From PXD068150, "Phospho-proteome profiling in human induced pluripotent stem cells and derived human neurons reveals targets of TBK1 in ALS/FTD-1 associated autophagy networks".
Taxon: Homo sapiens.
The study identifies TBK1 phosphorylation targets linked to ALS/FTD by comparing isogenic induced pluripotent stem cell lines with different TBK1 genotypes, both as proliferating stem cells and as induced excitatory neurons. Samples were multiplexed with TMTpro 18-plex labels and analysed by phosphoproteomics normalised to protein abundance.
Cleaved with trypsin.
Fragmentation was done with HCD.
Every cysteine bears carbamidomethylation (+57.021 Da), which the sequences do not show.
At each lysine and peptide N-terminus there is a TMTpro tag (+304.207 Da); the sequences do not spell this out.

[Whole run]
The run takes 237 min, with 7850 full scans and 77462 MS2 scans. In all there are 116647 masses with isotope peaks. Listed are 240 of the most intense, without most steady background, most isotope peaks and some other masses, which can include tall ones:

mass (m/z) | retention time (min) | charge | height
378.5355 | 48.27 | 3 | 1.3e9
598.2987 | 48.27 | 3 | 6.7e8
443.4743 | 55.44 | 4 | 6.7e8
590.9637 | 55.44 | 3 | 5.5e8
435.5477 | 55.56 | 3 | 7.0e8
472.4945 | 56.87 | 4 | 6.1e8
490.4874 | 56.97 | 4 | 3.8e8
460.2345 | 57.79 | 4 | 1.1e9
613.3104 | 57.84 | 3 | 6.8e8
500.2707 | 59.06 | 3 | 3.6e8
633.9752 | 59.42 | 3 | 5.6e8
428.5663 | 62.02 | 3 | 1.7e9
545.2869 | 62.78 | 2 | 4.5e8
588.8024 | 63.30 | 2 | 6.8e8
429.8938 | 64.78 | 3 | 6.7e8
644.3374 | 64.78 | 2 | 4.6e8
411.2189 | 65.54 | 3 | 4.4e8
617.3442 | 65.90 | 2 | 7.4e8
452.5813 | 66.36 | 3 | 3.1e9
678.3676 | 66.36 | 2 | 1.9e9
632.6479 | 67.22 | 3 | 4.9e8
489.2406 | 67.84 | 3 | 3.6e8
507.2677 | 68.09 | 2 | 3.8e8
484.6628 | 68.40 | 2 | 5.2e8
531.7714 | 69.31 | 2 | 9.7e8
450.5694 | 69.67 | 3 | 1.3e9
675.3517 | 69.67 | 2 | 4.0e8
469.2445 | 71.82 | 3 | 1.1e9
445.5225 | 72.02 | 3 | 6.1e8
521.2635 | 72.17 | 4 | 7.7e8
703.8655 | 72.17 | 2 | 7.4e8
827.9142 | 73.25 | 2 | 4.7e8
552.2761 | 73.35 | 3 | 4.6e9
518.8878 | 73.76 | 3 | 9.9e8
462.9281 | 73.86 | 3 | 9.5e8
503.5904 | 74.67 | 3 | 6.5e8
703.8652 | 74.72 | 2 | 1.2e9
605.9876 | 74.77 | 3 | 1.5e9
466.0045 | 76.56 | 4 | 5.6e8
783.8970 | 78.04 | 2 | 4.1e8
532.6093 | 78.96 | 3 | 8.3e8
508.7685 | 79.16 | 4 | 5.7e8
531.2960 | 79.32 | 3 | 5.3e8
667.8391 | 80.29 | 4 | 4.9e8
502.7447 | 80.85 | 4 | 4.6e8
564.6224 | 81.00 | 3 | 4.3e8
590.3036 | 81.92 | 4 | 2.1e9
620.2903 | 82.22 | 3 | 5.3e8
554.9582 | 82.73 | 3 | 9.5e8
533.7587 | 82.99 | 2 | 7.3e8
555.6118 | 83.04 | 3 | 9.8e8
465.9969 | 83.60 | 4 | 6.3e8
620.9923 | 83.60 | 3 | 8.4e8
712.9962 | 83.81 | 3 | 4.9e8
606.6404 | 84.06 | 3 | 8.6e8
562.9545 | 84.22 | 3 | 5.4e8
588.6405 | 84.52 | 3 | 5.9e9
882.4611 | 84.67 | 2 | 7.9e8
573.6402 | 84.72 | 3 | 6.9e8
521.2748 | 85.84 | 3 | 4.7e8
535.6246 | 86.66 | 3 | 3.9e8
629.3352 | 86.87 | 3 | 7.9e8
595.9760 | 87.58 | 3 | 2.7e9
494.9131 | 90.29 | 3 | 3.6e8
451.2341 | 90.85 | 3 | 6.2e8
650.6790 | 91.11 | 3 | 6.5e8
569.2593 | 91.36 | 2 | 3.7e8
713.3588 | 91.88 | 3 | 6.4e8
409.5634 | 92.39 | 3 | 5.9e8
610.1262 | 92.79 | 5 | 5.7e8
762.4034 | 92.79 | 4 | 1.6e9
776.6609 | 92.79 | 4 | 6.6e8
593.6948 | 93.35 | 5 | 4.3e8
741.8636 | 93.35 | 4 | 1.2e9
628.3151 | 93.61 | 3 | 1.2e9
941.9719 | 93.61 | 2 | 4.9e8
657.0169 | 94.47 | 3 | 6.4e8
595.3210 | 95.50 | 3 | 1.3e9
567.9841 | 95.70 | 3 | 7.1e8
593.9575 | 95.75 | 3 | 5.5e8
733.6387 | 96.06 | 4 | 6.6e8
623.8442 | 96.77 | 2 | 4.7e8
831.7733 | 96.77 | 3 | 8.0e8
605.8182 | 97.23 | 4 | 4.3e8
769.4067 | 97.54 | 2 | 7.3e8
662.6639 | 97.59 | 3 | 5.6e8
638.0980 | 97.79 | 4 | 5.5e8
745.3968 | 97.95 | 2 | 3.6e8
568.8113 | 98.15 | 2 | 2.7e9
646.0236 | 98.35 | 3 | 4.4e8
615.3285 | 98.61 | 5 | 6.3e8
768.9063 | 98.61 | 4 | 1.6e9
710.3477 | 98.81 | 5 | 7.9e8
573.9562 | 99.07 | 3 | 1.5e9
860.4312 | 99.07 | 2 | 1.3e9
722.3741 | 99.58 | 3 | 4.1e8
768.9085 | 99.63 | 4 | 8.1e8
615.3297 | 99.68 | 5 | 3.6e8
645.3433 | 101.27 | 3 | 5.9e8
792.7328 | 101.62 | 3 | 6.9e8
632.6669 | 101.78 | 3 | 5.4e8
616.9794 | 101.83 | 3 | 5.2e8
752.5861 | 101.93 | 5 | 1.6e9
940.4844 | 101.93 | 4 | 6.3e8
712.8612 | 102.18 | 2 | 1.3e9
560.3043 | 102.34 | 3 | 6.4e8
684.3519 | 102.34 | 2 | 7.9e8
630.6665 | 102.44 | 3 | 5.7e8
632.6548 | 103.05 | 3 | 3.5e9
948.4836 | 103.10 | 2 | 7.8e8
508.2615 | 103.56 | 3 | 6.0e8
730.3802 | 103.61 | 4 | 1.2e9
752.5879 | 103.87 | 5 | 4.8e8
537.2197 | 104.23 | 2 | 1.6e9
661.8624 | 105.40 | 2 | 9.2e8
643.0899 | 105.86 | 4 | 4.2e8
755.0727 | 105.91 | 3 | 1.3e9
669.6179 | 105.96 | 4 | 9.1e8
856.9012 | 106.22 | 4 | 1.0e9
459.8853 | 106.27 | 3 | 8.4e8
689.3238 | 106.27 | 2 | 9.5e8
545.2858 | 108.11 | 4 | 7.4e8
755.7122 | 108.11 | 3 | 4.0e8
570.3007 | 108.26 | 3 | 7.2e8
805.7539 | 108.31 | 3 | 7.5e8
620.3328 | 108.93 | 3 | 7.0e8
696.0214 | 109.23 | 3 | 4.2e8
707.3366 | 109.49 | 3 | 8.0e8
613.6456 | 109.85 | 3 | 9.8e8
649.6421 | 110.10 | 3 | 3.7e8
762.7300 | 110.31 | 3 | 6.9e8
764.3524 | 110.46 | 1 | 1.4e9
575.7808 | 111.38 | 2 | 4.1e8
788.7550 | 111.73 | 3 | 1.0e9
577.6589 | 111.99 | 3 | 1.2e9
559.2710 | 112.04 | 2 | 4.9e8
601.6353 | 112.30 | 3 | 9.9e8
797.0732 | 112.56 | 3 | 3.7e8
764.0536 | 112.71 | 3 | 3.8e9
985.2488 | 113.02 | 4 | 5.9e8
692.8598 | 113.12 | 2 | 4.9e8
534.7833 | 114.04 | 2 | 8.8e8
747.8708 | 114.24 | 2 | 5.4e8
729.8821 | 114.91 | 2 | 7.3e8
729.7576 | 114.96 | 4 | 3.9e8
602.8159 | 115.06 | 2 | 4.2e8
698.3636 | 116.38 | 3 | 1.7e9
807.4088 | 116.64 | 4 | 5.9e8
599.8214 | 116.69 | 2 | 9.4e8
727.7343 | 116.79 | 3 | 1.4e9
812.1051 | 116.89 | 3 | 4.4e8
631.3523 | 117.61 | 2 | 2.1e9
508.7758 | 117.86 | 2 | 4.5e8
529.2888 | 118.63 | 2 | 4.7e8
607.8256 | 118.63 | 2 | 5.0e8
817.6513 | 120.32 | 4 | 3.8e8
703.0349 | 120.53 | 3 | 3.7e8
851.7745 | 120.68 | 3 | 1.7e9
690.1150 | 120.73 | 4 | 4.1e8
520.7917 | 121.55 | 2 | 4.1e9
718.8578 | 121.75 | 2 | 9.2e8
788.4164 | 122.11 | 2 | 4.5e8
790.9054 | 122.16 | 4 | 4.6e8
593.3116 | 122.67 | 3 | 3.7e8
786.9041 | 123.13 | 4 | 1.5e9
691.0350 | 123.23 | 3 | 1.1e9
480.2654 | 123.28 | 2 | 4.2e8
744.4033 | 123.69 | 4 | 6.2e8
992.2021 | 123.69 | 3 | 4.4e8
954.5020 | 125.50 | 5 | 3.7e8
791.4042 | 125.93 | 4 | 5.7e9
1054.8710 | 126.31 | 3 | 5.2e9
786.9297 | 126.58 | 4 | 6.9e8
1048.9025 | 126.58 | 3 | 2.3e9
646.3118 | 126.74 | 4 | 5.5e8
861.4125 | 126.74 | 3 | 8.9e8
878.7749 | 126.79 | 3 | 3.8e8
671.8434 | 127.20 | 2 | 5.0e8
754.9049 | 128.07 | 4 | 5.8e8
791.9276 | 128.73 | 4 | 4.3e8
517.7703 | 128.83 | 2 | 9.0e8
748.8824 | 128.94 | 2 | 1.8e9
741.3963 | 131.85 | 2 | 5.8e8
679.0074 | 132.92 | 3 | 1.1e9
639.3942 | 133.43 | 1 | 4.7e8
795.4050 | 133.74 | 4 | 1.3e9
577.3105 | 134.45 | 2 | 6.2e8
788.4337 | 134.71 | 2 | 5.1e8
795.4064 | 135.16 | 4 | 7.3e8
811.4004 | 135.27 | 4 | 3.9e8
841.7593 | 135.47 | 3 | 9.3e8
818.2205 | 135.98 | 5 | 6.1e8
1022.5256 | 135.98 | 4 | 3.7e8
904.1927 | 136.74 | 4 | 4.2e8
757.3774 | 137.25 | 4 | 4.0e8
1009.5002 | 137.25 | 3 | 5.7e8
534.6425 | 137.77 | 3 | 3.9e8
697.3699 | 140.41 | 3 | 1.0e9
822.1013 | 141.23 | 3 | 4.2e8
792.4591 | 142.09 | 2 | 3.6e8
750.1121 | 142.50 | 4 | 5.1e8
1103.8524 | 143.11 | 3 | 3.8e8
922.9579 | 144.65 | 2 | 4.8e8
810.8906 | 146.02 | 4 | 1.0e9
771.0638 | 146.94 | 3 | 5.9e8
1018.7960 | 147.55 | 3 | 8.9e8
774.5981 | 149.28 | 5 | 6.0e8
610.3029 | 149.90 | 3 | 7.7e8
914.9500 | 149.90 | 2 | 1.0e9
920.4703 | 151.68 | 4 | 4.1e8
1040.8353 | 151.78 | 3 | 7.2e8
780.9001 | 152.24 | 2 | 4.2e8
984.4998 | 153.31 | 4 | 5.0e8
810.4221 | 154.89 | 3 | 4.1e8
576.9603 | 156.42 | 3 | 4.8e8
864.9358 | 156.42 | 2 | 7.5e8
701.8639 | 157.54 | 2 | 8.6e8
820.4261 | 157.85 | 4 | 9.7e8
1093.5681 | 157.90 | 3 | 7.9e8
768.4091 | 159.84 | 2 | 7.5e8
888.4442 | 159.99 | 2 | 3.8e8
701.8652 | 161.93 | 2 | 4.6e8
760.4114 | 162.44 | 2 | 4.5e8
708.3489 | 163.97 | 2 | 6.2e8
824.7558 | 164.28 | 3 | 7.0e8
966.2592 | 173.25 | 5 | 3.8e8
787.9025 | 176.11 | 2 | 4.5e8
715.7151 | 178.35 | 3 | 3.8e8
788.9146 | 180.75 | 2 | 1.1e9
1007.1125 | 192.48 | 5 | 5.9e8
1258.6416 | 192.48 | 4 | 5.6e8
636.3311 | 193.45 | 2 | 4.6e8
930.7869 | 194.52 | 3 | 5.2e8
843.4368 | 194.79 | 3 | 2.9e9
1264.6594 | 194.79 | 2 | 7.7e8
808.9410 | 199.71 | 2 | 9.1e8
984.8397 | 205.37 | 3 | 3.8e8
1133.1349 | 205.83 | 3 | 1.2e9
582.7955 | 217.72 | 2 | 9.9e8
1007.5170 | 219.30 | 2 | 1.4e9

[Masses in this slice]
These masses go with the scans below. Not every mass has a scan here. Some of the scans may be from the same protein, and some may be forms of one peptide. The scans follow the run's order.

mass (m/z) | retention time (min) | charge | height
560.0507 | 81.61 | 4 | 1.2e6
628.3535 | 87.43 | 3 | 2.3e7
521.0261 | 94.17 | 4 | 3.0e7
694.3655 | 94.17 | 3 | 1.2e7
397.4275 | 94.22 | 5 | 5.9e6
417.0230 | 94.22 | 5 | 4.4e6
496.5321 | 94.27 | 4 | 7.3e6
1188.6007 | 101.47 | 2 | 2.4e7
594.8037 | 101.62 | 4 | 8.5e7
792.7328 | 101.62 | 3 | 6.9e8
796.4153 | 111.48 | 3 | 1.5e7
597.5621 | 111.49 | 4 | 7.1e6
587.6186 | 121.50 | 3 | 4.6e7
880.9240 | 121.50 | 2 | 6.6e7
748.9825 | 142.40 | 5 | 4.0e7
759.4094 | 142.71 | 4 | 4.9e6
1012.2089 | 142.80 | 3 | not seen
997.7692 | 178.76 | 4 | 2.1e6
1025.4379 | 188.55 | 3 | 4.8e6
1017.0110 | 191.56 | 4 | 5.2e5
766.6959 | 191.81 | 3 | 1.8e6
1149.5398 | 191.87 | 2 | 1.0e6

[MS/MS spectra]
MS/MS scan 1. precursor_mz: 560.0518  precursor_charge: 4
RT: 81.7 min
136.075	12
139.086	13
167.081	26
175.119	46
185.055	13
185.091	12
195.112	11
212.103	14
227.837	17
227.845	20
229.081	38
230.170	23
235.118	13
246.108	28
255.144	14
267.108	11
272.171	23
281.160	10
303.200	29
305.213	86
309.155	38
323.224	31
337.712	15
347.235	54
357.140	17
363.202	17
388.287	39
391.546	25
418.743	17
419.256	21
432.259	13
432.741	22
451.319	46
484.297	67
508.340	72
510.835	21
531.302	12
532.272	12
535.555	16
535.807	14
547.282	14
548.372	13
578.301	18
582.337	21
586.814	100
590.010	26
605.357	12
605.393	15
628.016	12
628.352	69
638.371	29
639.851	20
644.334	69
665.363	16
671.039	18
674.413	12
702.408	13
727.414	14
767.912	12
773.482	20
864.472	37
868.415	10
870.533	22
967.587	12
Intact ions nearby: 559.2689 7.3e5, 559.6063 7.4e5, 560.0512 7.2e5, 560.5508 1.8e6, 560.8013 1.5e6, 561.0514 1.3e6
Marked peaks:
b7 2+: 586.81
intact tag: 305.21
y2: 508.34
y7-H3PO4 2+: 484.30
y1: 451.32
internal PPN: 309.16
b4: 864.47
y3 2+: 303.20
y10-H3PO4 2+: 638.37
b7 3+: 391.55
b4 2+: 432.74
y6-H3PO4: 870.53
y5-H3PO4: 773.48
b7-NH3 2+: 578.30
prec-H3PO4 4+: 535.56
y4-H3PO4 2+: 337.71
y3: 605.39
prec-H3PO4 4+ M+1: 535.81
b3: 727.41
y4-H3PO4: 674.41
b11-H3PO4 2+: 767.91
y7-H3PO4: 967.59
Shortlist:
1) RHEHPPNPPVS[+79.9663]PGK	secure, 99%
From: Activating transcription factor 7-interacting protein 1 (ATF7IP, Q6VMQ6)

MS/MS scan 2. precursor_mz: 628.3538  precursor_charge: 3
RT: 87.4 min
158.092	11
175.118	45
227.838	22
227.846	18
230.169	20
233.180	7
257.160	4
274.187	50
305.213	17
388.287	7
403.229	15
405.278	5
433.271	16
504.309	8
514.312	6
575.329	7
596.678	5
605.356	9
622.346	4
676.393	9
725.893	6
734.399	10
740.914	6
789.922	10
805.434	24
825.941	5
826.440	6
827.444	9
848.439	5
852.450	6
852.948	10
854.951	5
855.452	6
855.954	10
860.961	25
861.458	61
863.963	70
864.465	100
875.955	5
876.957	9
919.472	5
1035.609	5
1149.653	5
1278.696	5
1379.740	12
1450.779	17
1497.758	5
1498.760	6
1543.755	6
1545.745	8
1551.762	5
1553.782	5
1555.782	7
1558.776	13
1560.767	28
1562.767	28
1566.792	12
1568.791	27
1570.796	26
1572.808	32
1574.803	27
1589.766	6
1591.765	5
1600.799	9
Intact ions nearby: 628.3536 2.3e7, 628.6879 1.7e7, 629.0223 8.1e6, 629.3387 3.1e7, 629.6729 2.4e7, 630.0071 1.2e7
Marked peaks:
y2: 274.19
y1: 175.12
b9 2+: 805.43
y10: 1450.78
intact tag: 305.21
b1: 433.27
y3: 403.23
y9: 1379.74
y1-NH3: 158.09
b4: 734.40
b3: 605.36
b7 2+: 676.39
b2: 504.31
y7 2+: 575.33
y10 2+: 725.89
b8 2+: 740.91
a1: 405.28
y7: 1149.65
y8: 1278.70
b5: 848.44
b6: 919.47
y6: 1035.61
prec-H2O 3+: 622.35
y2-NH3: 257.16
Shortlist:
1) QATENAKEEVR	secure, 99%
From: Elongation factor 1-gamma (EEF1G, P26641)

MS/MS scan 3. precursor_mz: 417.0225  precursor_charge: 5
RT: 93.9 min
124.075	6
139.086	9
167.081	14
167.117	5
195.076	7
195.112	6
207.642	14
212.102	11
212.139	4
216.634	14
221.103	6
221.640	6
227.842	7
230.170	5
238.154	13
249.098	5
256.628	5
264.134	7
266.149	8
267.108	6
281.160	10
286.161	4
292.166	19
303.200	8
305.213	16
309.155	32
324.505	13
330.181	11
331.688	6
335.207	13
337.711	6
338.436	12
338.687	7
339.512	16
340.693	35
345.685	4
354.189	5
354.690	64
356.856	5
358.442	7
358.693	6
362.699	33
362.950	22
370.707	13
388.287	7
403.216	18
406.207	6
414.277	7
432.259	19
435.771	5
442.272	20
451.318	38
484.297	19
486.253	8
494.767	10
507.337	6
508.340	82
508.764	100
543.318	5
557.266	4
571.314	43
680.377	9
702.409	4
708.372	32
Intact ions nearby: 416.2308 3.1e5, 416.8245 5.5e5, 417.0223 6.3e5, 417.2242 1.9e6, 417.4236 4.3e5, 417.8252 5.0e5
Against scan 1, this peptide measures about 156.10 Da lighter. The peaks in common include scan 1's y1, y2 and y3 2+. Moved by the same mass, divided by the ion's charge: scan 1's b3 to 571.31 (b2 here), b4 to 708.37 (b3 here), b4 2+ to 354.69 (b3 2+ here), b7 2+ to 508.76 (b6 2+ here), b7 3+ to 339.51 (b6 3+ here).
Marked peaks:
b6 2+: 508.76
y2: 508.34
b3 2+: 354.69
b2: 571.31
y1: 451.32
internal PPN: 309.16
b3: 708.37
b1: 442.27
y7-H3PO4 2+: 484.30
b4 2+: 403.22
intact tag: 305.21
b6 3+: 339.51
internal PN: 212.10
a3: 680.38
y3 2+: 303.20
a1: 414.28
b1 2+: 221.64
internal EH: 267.11
internal PPNP: 406.21
y4-H3PO4 2+: 337.71
internal PP: 195.11
a2: 543.32
internal PP-CO: 167.12
y6-H3PO4 2+: 435.77
internal EH-H2O: 249.10
b3-H2O 2+: 345.69
b2 2+: 286.16
Shortlist:
1) HEHPPNPPVS[+79.9663]PGK	secure, 99%
From: Activating transcription factor 7-interacting protein 1 (ATF7IP, Q6VMQ6)

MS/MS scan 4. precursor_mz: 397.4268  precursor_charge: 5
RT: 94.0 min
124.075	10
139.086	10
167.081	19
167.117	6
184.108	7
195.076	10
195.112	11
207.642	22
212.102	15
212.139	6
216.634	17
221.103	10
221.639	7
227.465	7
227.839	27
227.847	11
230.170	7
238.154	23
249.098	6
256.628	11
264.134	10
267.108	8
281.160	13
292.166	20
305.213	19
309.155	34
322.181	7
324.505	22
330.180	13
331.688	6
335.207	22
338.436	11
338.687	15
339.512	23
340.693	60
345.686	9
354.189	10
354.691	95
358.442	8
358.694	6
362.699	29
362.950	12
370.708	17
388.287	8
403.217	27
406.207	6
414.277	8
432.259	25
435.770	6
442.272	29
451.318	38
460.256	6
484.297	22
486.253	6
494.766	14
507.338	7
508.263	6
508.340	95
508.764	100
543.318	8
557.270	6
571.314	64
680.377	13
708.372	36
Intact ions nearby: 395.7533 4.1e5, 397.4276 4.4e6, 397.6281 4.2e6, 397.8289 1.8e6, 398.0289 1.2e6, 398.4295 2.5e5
Relative to scan 3, the neutral mass is about 97.98 Da lighter. Shared peaks include that scan's b2, b3, b3 2+, b4 2+, b6 2+, b6 3+, y1 and y2.
Marked peaks:
b6 2+: 508.76
y2: 508.34
b3 2+: 354.69
b2: 571.31
y1: 451.32
b3: 708.37
internal PPN: 309.16
b1: 442.27
b4 2+: 403.22
b6 3+: 339.51
y7 2+: 484.30
internal S[-18.0106]P: 167.08
intact tag: 305.21
internal PN: 212.10
a3: 680.38
internal PP: 195.11
internal S[-18.0106]P-CO: 139.09
b3-H2O 2+: 345.69
a2: 543.32
a1: 414.28
internal EH: 267.11
b1 2+: 221.64
internal PN-CO: 184.11
internal PPVS[-18.0106]P: 460.26
internal PPNP: 406.21
internal PP-CO: 167.12
y6 2+: 435.77
internal EH-H2O: 249.10
Shortlist:
1) HEHPPNPPVS[-18.0106]PGK	probable, 85%
2) none of these	outside chance, 15%
From: Activating transcription factor 7-interacting protein 1 (ATF7IP, Q6VMQ6)

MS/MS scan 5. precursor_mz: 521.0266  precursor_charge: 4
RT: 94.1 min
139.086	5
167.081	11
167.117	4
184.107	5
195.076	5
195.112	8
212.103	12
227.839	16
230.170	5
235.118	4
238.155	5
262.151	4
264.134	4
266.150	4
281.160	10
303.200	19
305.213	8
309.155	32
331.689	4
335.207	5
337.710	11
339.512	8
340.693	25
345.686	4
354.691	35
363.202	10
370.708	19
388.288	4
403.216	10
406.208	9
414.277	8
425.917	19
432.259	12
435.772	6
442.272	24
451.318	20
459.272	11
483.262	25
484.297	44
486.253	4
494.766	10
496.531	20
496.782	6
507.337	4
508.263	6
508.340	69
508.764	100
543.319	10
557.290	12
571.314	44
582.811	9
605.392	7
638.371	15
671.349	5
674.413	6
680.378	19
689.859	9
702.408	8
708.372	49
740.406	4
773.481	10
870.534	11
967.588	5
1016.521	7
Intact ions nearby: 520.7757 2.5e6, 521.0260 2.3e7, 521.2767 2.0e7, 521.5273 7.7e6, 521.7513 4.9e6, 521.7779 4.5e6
The same neutral mass as scan 3, in a different charge state and at about the same time. Recurring here: that scan's b3, b3 2+, b4 2+, b6 2+, b6 3+, y1, y2 and y3 2+.
Marked peaks:
b6 2+: 508.76
y2: 508.34
b3: 708.37
b2: 571.31
y7-H3PO4 2+: 484.30
b3 2+: 354.69
internal PPN: 309.16
b1: 442.27
prec-H3PO4 4+: 496.53
y1: 451.32
a3: 680.38
y3 2+: 303.20
y10-H3PO4 2+: 638.37
internal PN: 212.10
b7 2+: 557.29
y6-H3PO4: 870.53
y4-H3PO4 2+: 337.71
a2: 543.32
y5-H3PO4: 773.48
b4 2+: 403.22
b10-H3PO4 2+: 689.86
internal PPNP: 406.21
intact tag: 305.21
b6 3+: 339.51
a1: 414.28
internal PP: 195.11
b6: 1016.52
y3: 605.39
y6-H3PO4 2+: 435.77
prec-H3PO4 4+ M+1: 496.78
y4-H3PO4: 674.41
internal PN-CO: 184.11
y7-H3PO4: 967.59
internal PP-CO: 167.12
b3-H2O 2+: 345.69
internal HP: 235.12
Shortlist:
1) HEHPPNPPVS[+79.9663]PGK	secure, 99%
From: Activating transcription factor 7-interacting protein 1 (ATF7IP, Q6VMQ6)

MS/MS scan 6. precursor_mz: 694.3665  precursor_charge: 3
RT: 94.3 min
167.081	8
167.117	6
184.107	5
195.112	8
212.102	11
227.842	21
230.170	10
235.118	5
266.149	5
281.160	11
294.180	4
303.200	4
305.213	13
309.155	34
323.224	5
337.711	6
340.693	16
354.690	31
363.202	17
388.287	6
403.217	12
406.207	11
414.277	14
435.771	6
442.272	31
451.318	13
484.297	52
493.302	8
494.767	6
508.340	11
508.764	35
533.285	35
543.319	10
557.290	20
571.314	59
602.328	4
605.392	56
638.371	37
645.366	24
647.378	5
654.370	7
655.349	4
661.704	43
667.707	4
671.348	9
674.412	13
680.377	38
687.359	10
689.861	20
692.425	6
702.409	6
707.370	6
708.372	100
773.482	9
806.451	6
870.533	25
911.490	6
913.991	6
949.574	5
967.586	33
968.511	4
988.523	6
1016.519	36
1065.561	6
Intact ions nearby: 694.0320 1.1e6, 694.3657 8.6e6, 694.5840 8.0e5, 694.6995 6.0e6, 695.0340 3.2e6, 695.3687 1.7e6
Same neutral mass as scan 5, in a different charge state and at about the same time. The peaks in common include that scan's b4 2+, b6, b6 2+, b7 2+, y1, y2, y3 and y3 2+.
Marked peaks:
b3: 708.37
b2: 571.31
y3: 605.39
y7-H3PO4 2+: 484.30
prec-H3PO4 3+: 661.70
a3: 680.38
y10-H3PO4 2+: 638.37
b6: 1016.52
y7 2+: 533.29
b6 2+: 508.76
internal PPN: 309.16
y7-H3PO4: 967.59
b1: 442.27
b3 2+: 354.69
y6-H3PO4: 870.53
b10-H3PO4 2+: 689.86
b7 2+: 557.29
a1: 414.28
y1: 451.32
y4-H3PO4: 674.41
intact tag: 305.21
b4 2+: 403.22
internal PN: 212.10
y2: 508.34
internal PPNP: 406.21
y10 2+: 687.36
a2: 543.32
y5-H3PO4: 773.48
internal PP: 195.11
internal PP-CO: 167.12
y7: 1065.56
y6-H3PO4 2+: 435.77
y4-H3PO4 2+: 337.71
a6: 988.52
internal PN-CO: 184.11
internal HP: 235.12
internal PPV: 294.18
y3 2+: 303.20
b9 2+: 655.35
y6: 968.51
internal PPNPPV: 602.33
Shortlist:
1) HEHPPNPPVS[+79.9663]PGK	secure, 99%
From: Activating transcription factor 7-interacting protein 1 (ATF7IP, Q6VMQ6)

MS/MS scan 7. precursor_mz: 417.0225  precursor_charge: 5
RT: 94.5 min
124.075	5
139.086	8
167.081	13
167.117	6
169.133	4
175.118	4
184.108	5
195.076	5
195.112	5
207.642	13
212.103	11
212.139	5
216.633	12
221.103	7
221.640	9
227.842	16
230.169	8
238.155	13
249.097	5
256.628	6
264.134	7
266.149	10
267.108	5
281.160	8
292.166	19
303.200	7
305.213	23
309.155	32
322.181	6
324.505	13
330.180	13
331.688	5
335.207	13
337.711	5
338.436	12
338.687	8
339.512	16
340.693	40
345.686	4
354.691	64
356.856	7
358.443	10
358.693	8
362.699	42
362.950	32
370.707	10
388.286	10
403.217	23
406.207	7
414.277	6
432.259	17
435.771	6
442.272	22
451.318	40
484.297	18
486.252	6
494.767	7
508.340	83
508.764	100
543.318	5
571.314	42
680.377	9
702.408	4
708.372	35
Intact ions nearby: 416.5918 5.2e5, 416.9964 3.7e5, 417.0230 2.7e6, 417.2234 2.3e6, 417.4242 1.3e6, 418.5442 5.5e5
Same precursor as scan 3. Shared peaks include scan 3's b3, b3 2+, b4 2+, b6 2+, b6 3+, y1, y2 and y3 2+.
Marked peaks:
b6 2+: 508.76
y2: 508.34
b3 2+: 354.69
b2: 571.31
y1: 451.32
b3: 708.37
internal PPN: 309.16
intact tag: 305.21
b4 2+: 403.22
b1: 442.27
y7-H3PO4 2+: 484.30
b6 3+: 339.51
internal PN: 212.10
a3: 680.38
b1 2+: 221.64
y3 2+: 303.20
internal PPNP: 406.21
internal PP-CO: 167.12
a1: 414.28
y6-H3PO4 2+: 435.77
internal PP: 195.11
a2: 543.32
internal PN-CO: 184.11
y4-H3PO4 2+: 337.71
internal EH: 267.11
internal EH-H2O: 249.10
b3-H2O 2+: 345.69
Shortlist:
1) HEHPPNPPVS[+79.9663]PGK	secure, 99%
From: Activating transcription factor 7-interacting protein 1 (ATF7IP, Q6VMQ6)

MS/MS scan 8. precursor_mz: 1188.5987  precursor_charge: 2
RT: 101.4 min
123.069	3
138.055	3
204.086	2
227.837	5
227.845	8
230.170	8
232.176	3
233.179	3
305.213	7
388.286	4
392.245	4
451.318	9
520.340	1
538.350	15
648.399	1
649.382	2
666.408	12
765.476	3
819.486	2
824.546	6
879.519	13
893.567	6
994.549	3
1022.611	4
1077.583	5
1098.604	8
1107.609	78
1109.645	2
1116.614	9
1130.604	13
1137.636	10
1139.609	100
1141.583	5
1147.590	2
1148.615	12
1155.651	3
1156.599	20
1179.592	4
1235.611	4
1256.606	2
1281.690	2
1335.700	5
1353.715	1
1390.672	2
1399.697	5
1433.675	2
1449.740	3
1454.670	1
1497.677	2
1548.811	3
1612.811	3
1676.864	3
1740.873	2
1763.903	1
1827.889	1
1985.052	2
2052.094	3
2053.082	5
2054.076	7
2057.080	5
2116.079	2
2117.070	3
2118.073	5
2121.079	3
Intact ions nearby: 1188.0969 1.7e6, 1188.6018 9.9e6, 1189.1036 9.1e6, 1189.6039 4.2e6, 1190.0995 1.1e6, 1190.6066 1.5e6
Marked peaks:
prec-H3PO4 2+: 1139.61
prec-CH4SO 2+: 1156.60
y2: 538.35
y5: 879.52
y3: 666.41
b5-H3PO4: 1137.64
y1: 451.32
intact tag: 305.21
b3-H3PO4: 893.57
b2: 824.55
y7-CH4SO: 1077.58
b7-H3PO4: 1399.70
y7: 1141.58
prec-H2O 2+: 1179.59
b4-H3PO4: 1022.61
b5: 1235.61
b1: 392.25
y6: 994.55
y4: 765.48
b9-H3PO4: 1612.81
y3-NH3: 649.38
b10-H3PO4: 1740.87
y8: 1256.61
b7: 1497.68
b7-CH4SO: 1433.68
b11-H3PO4: 1827.89
y2-H2O: 520.34
y10-H3PO4: 1454.67
y3-H2O: 648.40
Shortlist:
1) SKS[+79.9663]EDM[+15.9949]DNVQSK	secure, 99%
From: Activating transcription factor 7-interacting protein 1 (ATF7IP, Q6VMQ6)

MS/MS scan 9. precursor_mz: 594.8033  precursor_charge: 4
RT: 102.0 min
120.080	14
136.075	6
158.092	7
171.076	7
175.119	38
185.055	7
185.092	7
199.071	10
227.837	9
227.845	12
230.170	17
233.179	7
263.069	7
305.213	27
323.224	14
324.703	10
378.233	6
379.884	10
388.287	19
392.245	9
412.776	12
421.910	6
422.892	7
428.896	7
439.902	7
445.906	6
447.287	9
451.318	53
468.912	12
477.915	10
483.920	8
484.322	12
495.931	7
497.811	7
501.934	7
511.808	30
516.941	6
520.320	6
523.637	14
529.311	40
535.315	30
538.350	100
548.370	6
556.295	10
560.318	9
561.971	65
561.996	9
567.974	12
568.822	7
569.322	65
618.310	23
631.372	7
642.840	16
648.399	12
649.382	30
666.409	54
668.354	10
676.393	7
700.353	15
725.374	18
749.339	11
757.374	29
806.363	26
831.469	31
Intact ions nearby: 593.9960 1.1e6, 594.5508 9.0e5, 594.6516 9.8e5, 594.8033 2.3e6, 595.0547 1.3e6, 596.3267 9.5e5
Same neutral mass as scan 8, at another charge. Shared peaks include that scan's b1, y1, y2 and y3.
Marked peaks:
y2: 538.35
b5-H3PO4 2+: 569.32
y3: 666.41
y1: 451.32
b4-H3PO4 2+: 511.81
y3-NH3: 649.38
b8-H3PO4 2+: 757.37
intact tag: 305.21
b8 2+: 806.36
b5 2+: 618.31
b6-H3PO4 2+: 642.84
b7-H3PO4 2+: 700.35
b2 2+: 412.78
y3-H2O: 648.40
b7 2+: 749.34
y3-H2O 2+: 324.70
b1: 392.25
b3-H3PO4 2+: 447.29
internal DM[+15.9949]: 263.07
Shortlist:
1) SKS[+79.9663]EDM[+15.9949]DNVQSK	probable, 95%
From: Activating transcription factor 7-interacting protein 1 (ATF7IP, Q6VMQ6)

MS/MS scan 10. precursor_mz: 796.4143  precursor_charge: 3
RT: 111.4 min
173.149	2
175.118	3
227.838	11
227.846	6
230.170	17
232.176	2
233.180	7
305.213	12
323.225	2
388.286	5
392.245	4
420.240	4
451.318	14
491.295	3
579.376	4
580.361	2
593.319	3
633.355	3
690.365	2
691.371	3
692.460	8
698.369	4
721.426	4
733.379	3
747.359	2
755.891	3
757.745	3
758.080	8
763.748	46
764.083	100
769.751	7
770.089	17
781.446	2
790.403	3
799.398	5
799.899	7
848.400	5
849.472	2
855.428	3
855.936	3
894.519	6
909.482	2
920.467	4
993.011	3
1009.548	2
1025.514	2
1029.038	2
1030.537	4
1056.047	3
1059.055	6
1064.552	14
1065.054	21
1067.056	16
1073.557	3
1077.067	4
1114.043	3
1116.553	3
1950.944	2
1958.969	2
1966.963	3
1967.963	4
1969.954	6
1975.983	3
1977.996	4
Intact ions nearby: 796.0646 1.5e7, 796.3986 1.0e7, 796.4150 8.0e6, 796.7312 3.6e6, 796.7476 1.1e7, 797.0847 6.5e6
Marked peaks:
prec-H3PO4 3+ M+1: 764.08
prec-H3PO4 3+: 763.75
y1: 451.32
intact tag: 305.21
y3: 692.46
b10-H3PO4 2+ M+1: 799.90
y5: 894.52
b10-H3PO4 2+: 799.40
y2: 579.38
b1: 392.25
b8-H3PO4 2+: 698.37
y7 2+: 721.43
b3: 593.32
b5-H3PO4: 733.38
b11-H3PO4 2+: 855.94
prec-H2O 3+: 790.40
b8 2+: 747.36
y6: 1009.55
Shortlist:
1) SSNAS[+79.9663]DKDSDLQK	probable, 95%
From: A-kinase anchor protein 11 (AKAP11, Q9UKA4)

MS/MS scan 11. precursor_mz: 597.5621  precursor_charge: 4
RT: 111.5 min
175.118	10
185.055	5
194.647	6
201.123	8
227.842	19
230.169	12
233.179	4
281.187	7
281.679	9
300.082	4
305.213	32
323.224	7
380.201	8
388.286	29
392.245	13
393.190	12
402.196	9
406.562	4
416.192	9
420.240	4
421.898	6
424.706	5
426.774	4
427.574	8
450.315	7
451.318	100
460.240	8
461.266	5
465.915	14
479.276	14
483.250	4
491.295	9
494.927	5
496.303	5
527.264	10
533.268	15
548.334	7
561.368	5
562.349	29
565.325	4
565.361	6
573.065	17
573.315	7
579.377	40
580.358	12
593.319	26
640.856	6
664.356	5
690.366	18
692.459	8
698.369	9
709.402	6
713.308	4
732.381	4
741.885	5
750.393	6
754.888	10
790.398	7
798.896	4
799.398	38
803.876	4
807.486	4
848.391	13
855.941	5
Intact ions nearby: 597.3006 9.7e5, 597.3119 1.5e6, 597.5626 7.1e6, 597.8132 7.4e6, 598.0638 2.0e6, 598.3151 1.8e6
The same neutral mass as scan 10, at another charge and at about the same time. Shared peaks include scan 10's b1, b3, y1, y2 and y3.
Marked peaks:
y1: 451.32
y2: 579.38
b10-H3PO4 2+: 799.40
intact tag: 305.21
y2-NH3: 562.35
b3: 593.32
prec-H3PO4 4+: 573.07
b2: 479.28
b1: 392.25
b10 2+: 848.39
y2-NH3 2+: 281.68
b8-H3PO4 2+: 698.37
y3: 692.46
internal DK: 548.33
prec-H3PO4 4+ M+1: 573.32
internal DKDS: 750.39
b7-H3PO4 2+: 640.86
b2-H2O: 461.27
y2-H2O: 561.37
b4: 664.36
b11-H3PO4 2+: 855.94
b9-H3PO4 2+: 741.89
a3: 565.33
y4: 807.49
Shortlist:
1) SSNAS[+79.9663]DKDSDLQK	secure, 99%
From: A-kinase anchor protein 11 (AKAP11, Q9UKA4)

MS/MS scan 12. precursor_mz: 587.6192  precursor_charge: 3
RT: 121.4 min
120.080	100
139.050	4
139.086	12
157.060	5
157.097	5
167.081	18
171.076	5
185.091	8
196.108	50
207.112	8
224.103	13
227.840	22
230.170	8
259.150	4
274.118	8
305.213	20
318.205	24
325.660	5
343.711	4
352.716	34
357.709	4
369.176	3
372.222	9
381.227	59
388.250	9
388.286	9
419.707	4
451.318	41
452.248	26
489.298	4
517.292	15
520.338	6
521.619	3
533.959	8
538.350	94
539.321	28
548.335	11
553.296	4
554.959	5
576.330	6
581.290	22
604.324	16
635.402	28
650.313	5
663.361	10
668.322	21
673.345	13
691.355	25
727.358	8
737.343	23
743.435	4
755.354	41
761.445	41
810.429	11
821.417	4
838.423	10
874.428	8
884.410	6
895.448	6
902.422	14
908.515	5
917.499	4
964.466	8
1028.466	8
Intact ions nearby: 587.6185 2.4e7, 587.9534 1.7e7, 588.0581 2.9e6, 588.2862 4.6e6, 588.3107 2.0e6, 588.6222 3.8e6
Marked peaks:
immonium F: 120.08
y2: 538.35
y5-H3PO4 2+: 381.23
y5-H3PO4: 761.45
y1: 451.32
b4: 755.35
y4-H3PO4 2+: 352.72
y3: 635.40
b1: 452.25
b4-CH4SO: 691.36
y3 2+: 318.21
b4-H2O: 737.34
b2: 581.29
b3: 668.32
intact tag: 305.21
internal PS-H2O: 167.08
b3-CH4SO: 604.32
b2-CH4SO: 517.29
b5: 902.42
b5-CH4SO: 838.42
internal PS: 185.09
a4: 727.36
a5: 874.43
b7-H3PO4: 1028.47
y2-H2O: 520.34
b5-H2O: 884.41
b6-CH4SO: 895.45
b3-H2O: 650.31
y6-H3PO4: 908.52
internal PS-CO: 157.10
prec-H3PO4 3+: 554.96
a2: 553.30
Shortlist:
1) M[+15.9949]ESSFGS[+79.9663]PSK	secure, 99%
From: Activating transcription factor 7-interacting protein 1 (ATF7IP, Q6VMQ6)

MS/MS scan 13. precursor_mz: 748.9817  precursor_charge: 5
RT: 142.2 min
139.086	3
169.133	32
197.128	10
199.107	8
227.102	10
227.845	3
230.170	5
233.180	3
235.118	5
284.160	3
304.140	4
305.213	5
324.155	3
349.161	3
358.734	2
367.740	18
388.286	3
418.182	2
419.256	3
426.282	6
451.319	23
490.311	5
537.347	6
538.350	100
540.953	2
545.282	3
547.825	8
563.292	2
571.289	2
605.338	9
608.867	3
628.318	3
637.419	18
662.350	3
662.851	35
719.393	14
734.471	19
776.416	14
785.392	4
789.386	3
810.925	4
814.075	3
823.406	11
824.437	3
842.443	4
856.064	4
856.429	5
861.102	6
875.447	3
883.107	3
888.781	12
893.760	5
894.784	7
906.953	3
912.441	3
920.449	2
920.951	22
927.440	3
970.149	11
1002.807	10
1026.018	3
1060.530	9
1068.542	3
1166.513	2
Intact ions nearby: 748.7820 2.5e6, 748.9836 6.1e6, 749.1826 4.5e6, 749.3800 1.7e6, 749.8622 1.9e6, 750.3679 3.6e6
Marked peaks:
y2: 538.35
b6 2+: 662.85
internal PV-CO: 169.13
y1: 451.32
b10 2+: 920.95
y4: 734.47
y3: 637.42
y4 2+: 367.74
b8 2+: 776.42
b7 2+: 719.39
internal EP: 227.10
internal PV: 197.13
b20 3+: 1002.81
b13-H3PO4 2+: 1060.53
b5 2+: 605.34
internal TP: 199.11
b4 2+: 547.83
b2 2+: 426.28
intact tag: 305.21
b9 2+: 856.43
internal PH: 235.12
b17 3+: 893.76
b3 2+: 490.31
b16 3+: 856.06
internal PHN: 349.16
b18 3+: 927.44
b1: 419.26
b10-NH3 2+: 912.44
b12 2+: 1026.02
internal PEP: 324.16
internal PVS: 284.16
y4-H2O 2+: 358.73
internal PHNIT: 563.29
Shortlist:
1) NKQDDDLNCEPLS[+79.9663]PHNITPEPVSK at M+1	favoured, 75%
2) NKQDDDLNCEPLSPHNIT[+79.9663]PEPVSK at M+1	outside chance, 25%
The peaks do not settle the modification site.
From: Activating transcription factor 7-interacting protein 1 (ATF7IP, Q6VMQ6)

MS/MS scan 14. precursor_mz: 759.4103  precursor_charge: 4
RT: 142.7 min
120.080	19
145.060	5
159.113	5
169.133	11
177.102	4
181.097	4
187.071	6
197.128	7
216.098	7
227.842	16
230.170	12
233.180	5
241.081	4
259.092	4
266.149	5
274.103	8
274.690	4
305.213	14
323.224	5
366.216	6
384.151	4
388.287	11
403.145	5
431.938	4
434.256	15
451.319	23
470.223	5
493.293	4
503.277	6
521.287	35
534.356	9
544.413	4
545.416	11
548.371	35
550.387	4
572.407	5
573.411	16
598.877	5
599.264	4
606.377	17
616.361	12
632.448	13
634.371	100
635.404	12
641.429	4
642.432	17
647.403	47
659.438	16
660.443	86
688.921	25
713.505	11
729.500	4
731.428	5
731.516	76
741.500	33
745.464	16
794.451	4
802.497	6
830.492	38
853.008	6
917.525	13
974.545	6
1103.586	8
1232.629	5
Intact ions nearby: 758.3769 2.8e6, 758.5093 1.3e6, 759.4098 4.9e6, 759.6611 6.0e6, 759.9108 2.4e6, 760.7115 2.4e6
Marked peaks:
b3: 634.37
y6 2+: 647.40
b5: 830.49
b2: 521.29
y2: 548.37
y7-H3PO4 2+: 688.92
y1: 451.32
a3: 606.38
y8-H3PO4 2+: 745.46
b1: 434.26
intact tag: 305.21
b6: 917.53
b3-H2O: 616.36
y3: 635.40
internal PV-CO: 169.13
y4 2+: 534.36
internal SGE: 274.10
b8: 1103.59
internal PV: 197.13
internal SQ: 216.10
b2-H2O: 503.28
y10-H3PO4 2+: 853.01
internal GE: 187.07
a5: 802.50
b7: 974.55
b9: 1232.63
internal SG: 145.06
internal SGEE: 403.15
internal PVSGE: 470.22
b4: 731.43
y5 2+: 598.88
internal PVSGEE: 599.26
y8 2+: 794.45
internal EE: 259.09
y6 3+: 431.94
internal EE-H2O: 241.08
a2: 493.29
y2 2+: 274.69
Shortlist:
1) ESLPVSGEESQLT[+79.9663]PEKSPK	secure, 99%
From: A-kinase anchor protein 11 (AKAP11, Q9UKA4)

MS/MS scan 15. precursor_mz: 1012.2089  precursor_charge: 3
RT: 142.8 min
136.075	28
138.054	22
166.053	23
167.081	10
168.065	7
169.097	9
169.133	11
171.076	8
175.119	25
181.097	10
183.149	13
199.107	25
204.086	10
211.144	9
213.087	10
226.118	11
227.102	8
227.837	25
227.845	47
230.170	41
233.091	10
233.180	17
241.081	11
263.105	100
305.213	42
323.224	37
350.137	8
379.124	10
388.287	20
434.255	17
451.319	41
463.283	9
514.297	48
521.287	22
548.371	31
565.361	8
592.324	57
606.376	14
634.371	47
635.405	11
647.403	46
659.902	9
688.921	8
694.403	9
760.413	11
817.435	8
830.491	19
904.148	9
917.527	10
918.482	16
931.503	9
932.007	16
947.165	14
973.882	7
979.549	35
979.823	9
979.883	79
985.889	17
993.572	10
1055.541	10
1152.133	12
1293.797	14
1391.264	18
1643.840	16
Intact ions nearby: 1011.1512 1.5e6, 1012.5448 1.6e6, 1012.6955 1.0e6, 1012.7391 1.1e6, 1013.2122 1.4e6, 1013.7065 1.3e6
The same neutral mass as scan 14, at another charge and at about the same time. Shared peaks include that scan's b2, b3, b5, b6, y1, y2, y3 and y6 2+.
Marked peaks:
prec-H3PO4 3+ M+1: 979.88
b3: 634.37
y6 2+: 647.40
intact tag: 305.21
y1: 451.32
prec-H3PO4 3+: 979.55
y2: 548.37
b2: 521.29
b5: 830.49
b1: 434.26
b13-H3PO4: 1643.84
y6: 1293.80
a3: 606.38
y16-H3PO4 2+: 1152.13
y3: 635.41
b6: 917.53
y7-H3PO4 2+: 688.92
Shortlist:
1) ESLPVSGEESQLT[+79.9663]PEKSPK	probable, 95%
From: A-kinase anchor protein 11 (AKAP11, Q9UKA4)

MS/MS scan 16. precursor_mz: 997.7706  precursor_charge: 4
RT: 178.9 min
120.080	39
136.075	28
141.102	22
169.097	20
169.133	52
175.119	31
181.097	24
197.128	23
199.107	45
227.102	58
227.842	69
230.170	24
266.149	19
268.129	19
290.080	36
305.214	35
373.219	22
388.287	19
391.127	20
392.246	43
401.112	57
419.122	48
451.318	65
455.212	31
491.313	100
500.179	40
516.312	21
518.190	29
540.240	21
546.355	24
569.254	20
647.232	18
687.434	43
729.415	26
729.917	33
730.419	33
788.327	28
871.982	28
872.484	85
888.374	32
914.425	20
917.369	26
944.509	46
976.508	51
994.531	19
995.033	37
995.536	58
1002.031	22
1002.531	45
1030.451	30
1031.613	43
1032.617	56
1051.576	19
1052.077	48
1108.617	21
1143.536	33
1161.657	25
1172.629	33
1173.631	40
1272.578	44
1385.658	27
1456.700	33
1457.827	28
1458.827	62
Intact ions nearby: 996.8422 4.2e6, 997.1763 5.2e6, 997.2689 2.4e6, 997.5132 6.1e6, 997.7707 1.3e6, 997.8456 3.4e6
Marked peaks:
b2: 491.31
y1: 451.32
b6: 976.51
y12 2+ M+1: 1002.53
b4: 687.43
b1: 392.25
b8 M+1: 1173.63
immonium F: 120.08
intact tag: 305.21
b8: 1172.63
y12 2+: 1002.03
Shortlist:
1) SVPVCEPVPEIDNIEPSSNKDDDFLEK at M+3	favoured, 80%
2) SVPVCEPVPEIDN[+0.9840]IEPSSNKDDDFLEK at M+2	outside chance, 5%
3) none of these	outside chance, 15%
The 1 Da shift has two readings: isotope or deamidation.
From: Activating transcription factor 7-interacting protein 1 (ATF7IP, Q6VMQ6)

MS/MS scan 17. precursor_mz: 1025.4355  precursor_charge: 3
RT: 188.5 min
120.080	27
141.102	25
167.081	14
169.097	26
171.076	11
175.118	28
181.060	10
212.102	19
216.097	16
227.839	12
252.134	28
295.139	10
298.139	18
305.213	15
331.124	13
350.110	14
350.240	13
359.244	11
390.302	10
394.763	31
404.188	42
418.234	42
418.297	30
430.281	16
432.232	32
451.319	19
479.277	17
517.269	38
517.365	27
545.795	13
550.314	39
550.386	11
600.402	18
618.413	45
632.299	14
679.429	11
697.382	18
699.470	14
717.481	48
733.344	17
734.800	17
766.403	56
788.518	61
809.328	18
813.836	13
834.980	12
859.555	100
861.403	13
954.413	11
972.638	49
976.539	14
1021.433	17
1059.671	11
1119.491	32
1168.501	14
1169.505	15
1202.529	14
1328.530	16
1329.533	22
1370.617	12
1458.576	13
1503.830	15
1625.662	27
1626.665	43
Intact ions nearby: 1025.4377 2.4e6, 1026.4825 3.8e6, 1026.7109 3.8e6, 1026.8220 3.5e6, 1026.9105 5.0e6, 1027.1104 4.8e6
Marked peaks:
b5-H3PO4: 766.40
y14 M+1: 1626.67
y4: 404.19
b3: 550.31
y5: 517.27
y1: 175.12
y14: 1625.66
immonium F: 120.08
y11 M+1: 1329.53
internal PAE: 298.14
b4: 697.38
b2: 479.28
y9: 1021.43
y7: 733.34
y11: 1328.53
intact tag: 305.21
y10 M+1: 1169.51
y10: 1168.50
y6: 632.30
b7-H3PO4: 976.54
y8: 861.40
Shortlist:
1) SSAFS[+79.9663]PLGGCTPAECFCQTDIGGDR	secure, 99%
From: A-kinase anchor protein 11 (AKAP11, Q9UKA4)

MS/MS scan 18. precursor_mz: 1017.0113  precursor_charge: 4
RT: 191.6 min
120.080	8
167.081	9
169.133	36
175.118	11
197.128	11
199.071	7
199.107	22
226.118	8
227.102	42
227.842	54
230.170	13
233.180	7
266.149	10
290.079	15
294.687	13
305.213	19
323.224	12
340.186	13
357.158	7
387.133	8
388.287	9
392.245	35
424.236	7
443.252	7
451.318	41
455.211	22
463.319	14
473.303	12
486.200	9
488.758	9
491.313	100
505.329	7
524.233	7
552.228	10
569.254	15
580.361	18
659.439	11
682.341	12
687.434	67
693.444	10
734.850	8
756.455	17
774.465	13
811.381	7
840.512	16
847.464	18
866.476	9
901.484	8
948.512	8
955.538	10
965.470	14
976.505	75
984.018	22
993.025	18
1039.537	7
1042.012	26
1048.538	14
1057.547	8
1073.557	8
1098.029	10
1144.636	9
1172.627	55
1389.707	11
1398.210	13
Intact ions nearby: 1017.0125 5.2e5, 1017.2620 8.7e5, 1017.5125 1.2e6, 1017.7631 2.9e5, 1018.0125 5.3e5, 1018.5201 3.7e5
Marked peaks:
b2: 491.31
b6: 976.51
b4: 687.43
b8: 1172.63
internal EP: 227.10
y1: 451.32
internal VP-CO: 169.13
b1: 392.25
y12 2+: 1042.01
internal EP-CO: 199.11
internal PEID: 455.21
intact tag: 305.21
y12-H3PO4 2+: 993.03
y2: 580.36
b5: 847.46
y4: 840.51
internal PEIDN: 569.25
internal CE: 290.08
a2: 463.32
internal PEI: 340.19
y19-H3PO4 2+: 1398.21
internal PEIDNI: 682.34
b2-H2O: 473.30
a4: 659.44
internal VP: 197.13
y5: 955.54
y3: 693.44
y13-NH3 2+: 1098.03
a8: 1144.64
internal PVCE: 486.20
y9 2+: 866.48
a6: 948.51
internal CEP: 387.13
y13-H3PO4 2+: 1057.55
immonium F: 120.08
b7: 1073.56
internal PVC: 357.16
Shortlist:
1) SVPVCEPVPEIDNIEPSS[+79.9663]NKDDDFLEK	uncertain, 50%
2) SVPVCEPVPEIDNIEPS[+79.9663]SNKDDDFLEK	uncertain, 45%
The peaks do not settle the modification site.
From: Activating transcription factor 7-interacting protein 1 (ATF7IP, Q6VMQ6)

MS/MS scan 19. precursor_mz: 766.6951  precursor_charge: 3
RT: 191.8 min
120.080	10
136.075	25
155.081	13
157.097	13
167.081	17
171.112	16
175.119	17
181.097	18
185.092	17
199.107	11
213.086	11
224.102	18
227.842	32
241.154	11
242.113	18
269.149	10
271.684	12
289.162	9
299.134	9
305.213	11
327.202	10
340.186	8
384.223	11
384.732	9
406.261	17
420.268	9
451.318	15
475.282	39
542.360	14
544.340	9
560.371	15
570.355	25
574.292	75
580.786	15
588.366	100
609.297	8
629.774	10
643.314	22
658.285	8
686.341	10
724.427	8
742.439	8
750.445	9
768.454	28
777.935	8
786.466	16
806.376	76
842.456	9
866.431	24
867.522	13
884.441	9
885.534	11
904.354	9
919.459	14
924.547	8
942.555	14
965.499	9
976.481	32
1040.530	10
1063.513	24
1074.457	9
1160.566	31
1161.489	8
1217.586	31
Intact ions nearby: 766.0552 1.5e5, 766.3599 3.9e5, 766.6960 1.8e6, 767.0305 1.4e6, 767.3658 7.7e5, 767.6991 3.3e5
Marked peaks:
b3-H3PO4: 588.37
y7-H3PO4: 806.38
y5: 574.29
b2-H3PO4: 475.28
y9-H3PO4: 976.48
y12-H3PO4: 1217.59
y11-H3PO4: 1160.57
immonium Y: 136.08
y10-H3PO4: 1063.51
b5-H2O: 866.43
y6-H3PO4: 643.31
internal GPS-H2O: 224.10
internal GPS: 242.11
internal PT-H2O: 181.10
internal PS: 185.09
internal PS-H2O: 167.08
y1: 175.12
b1: 406.26
internal GL: 171.11
b5-H3PO4: 786.47
y11-H3PO4 2+: 580.79
b7-H3PO4: 942.56
y8-H3PO4: 919.46
internal GP: 155.08
internal VG: 157.10
intact tag: 305.21
internal PT: 199.11
b6-H3PO4: 885.53
y11 2+: 629.77
b7: 1040.53
b3: 686.34
b6-H2O: 965.50
y7: 904.35
y9: 1074.46
y2: 289.16
b5: 884.44
internal GPSG: 299.13
y10: 1161.49
y12-H3PO4 2+: 609.30
y12 2+: 658.29
Shortlist:
1) TS[+79.9663]LPTVGPSGLYS[+79.9663]PSTNR	secure, 98%
From: Activating transcription factor 7-interacting protein 1 (ATF7IP, Q6VMQ6)

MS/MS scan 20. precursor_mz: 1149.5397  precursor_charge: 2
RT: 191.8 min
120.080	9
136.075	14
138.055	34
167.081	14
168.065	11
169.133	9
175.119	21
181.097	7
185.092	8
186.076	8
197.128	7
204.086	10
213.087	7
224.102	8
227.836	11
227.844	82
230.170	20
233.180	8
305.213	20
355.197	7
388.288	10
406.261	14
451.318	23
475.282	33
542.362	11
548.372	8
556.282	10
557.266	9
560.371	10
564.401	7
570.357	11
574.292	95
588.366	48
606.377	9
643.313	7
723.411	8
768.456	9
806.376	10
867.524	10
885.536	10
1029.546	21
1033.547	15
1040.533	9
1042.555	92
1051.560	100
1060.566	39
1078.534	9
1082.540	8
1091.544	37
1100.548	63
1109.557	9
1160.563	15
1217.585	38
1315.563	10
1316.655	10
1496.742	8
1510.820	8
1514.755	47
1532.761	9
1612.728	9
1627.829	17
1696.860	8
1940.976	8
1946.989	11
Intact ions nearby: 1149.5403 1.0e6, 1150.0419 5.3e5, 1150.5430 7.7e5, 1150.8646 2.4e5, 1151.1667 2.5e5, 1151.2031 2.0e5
Same neutral mass as scan 19, at another charge and at about the same time. Recurring here: scan 19's b1, b7, y1 and y5.
Marked peaks:
y5: 574.29
prec-H3PO4 2+: 1100.55
b3-H3PO4: 588.37
y15-H3PO4: 1514.76
y12-H3PO4: 1217.59
b2-H3PO4: 475.28
y1: 175.12
intact tag: 305.21
y16-H3PO4: 1627.83
y11-H3PO4: 1160.56
immonium Y: 136.08
b1: 406.26
y7-H3PO4: 806.38
y5-H2O: 556.28
y13-H3PO4: 1316.66
y12: 1315.56
b6-H3PO4: 885.54
y15: 1612.73
y5-NH3: 557.27
b7: 1040.53
y6-H3PO4: 643.31
internal PTVG: 355.20
Shortlist:
1) TS[+79.9663]LPTVGPSGLYS[+79.9663]PSTNR	secure, 98%
From: Activating transcription factor 7-interacting protein 1 (ATF7IP, Q6VMQ6)

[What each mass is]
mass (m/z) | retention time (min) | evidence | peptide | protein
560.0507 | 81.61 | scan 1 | RHEHPPNPPVS[+79.9663]PGK | ATF7IP
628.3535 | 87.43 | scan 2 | QATENAKEEVR | EEF1G
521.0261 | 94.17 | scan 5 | HEHPPNPPVS[+79.9663]PGK | ATF7IP
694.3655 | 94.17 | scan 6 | HEHPPNPPVS[+79.9663]PGK | ATF7IP
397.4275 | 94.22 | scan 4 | HEHPPNPPVS[-18.0106]PGK | ATF7IP
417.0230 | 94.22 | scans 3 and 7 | HEHPPNPPVS[+79.9663]PGK | ATF7IP
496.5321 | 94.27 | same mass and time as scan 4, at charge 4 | HEHPPNPPVS[-18.0106]PGK | ATF7IP
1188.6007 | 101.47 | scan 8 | SKS[+79.9663]EDM[+15.9949]DNVQSK | ATF7IP
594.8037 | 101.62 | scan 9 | SKS[+79.9663]EDM[+15.9949]DNVQSK | ATF7IP
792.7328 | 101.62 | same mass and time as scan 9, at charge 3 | SKS[+79.9663]EDM[+15.9949]DNVQSK | ATF7IP
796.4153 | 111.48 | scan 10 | SSNAS[+79.9663]DKDSDLQK | AKAP11
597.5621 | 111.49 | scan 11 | SSNAS[+79.9663]DKDSDLQK | AKAP11
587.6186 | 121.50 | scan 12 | M[+15.9949]ESSFGS[+79.9663]PSK | ATF7IP
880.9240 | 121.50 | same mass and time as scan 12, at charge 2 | M[+15.9949]ESSFGS[+79.9663]PSK | ATF7IP
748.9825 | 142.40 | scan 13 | NKQDDDLNCEPLS[+79.9663]PHNITPEPVSK at M+1 (site uncertain) | ATF7IP
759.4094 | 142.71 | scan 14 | ESLPVSGEESQLT[+79.9663]PEKSPK | AKAP11
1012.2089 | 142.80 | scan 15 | ESLPVSGEESQLT[+79.9663]PEKSPK | AKAP11
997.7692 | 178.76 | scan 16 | SVPVCEPVPEIDNIEPSSNKDDDFLEK at M+3 (uncertain) | ATF7IP
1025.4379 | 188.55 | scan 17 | SSAFS[+79.9663]PLGGCTPAECFCQTDIGGDR | AKAP11
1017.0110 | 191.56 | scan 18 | SVPVCEPVPEIDNIEPSS[+79.9663]NKDDDFLEK (site uncertain) | ATF7IP
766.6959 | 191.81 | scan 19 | TS[+79.9663]LPTVGPSGLYS[+79.9663]PSTNR | ATF7IP
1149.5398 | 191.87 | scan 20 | TS[+79.9663]LPTVGPSGLYS[+79.9663]PSTNR | ATF7IP

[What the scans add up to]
- Scans 1, 3, 4, 5, 6, 7, 8, 9, 12, 13, 16, 18, 19 and 20: 7 peptides of Activating transcription factor 7-interacting protein 1 (ATF7IP, Q6VMQ6). These scans cover residues 101-124, 293-319, 471-480, 557-568, 663-676 and 887-904 of its 1270 residues.
- Scans 10, 11, 14, 15 and 17: 3 peptides of A-kinase anchor protein 11 (AKAP11, Q9UKA4). These scans cover residues 284-296, 452-476 and 969-987 of its 1901 residues.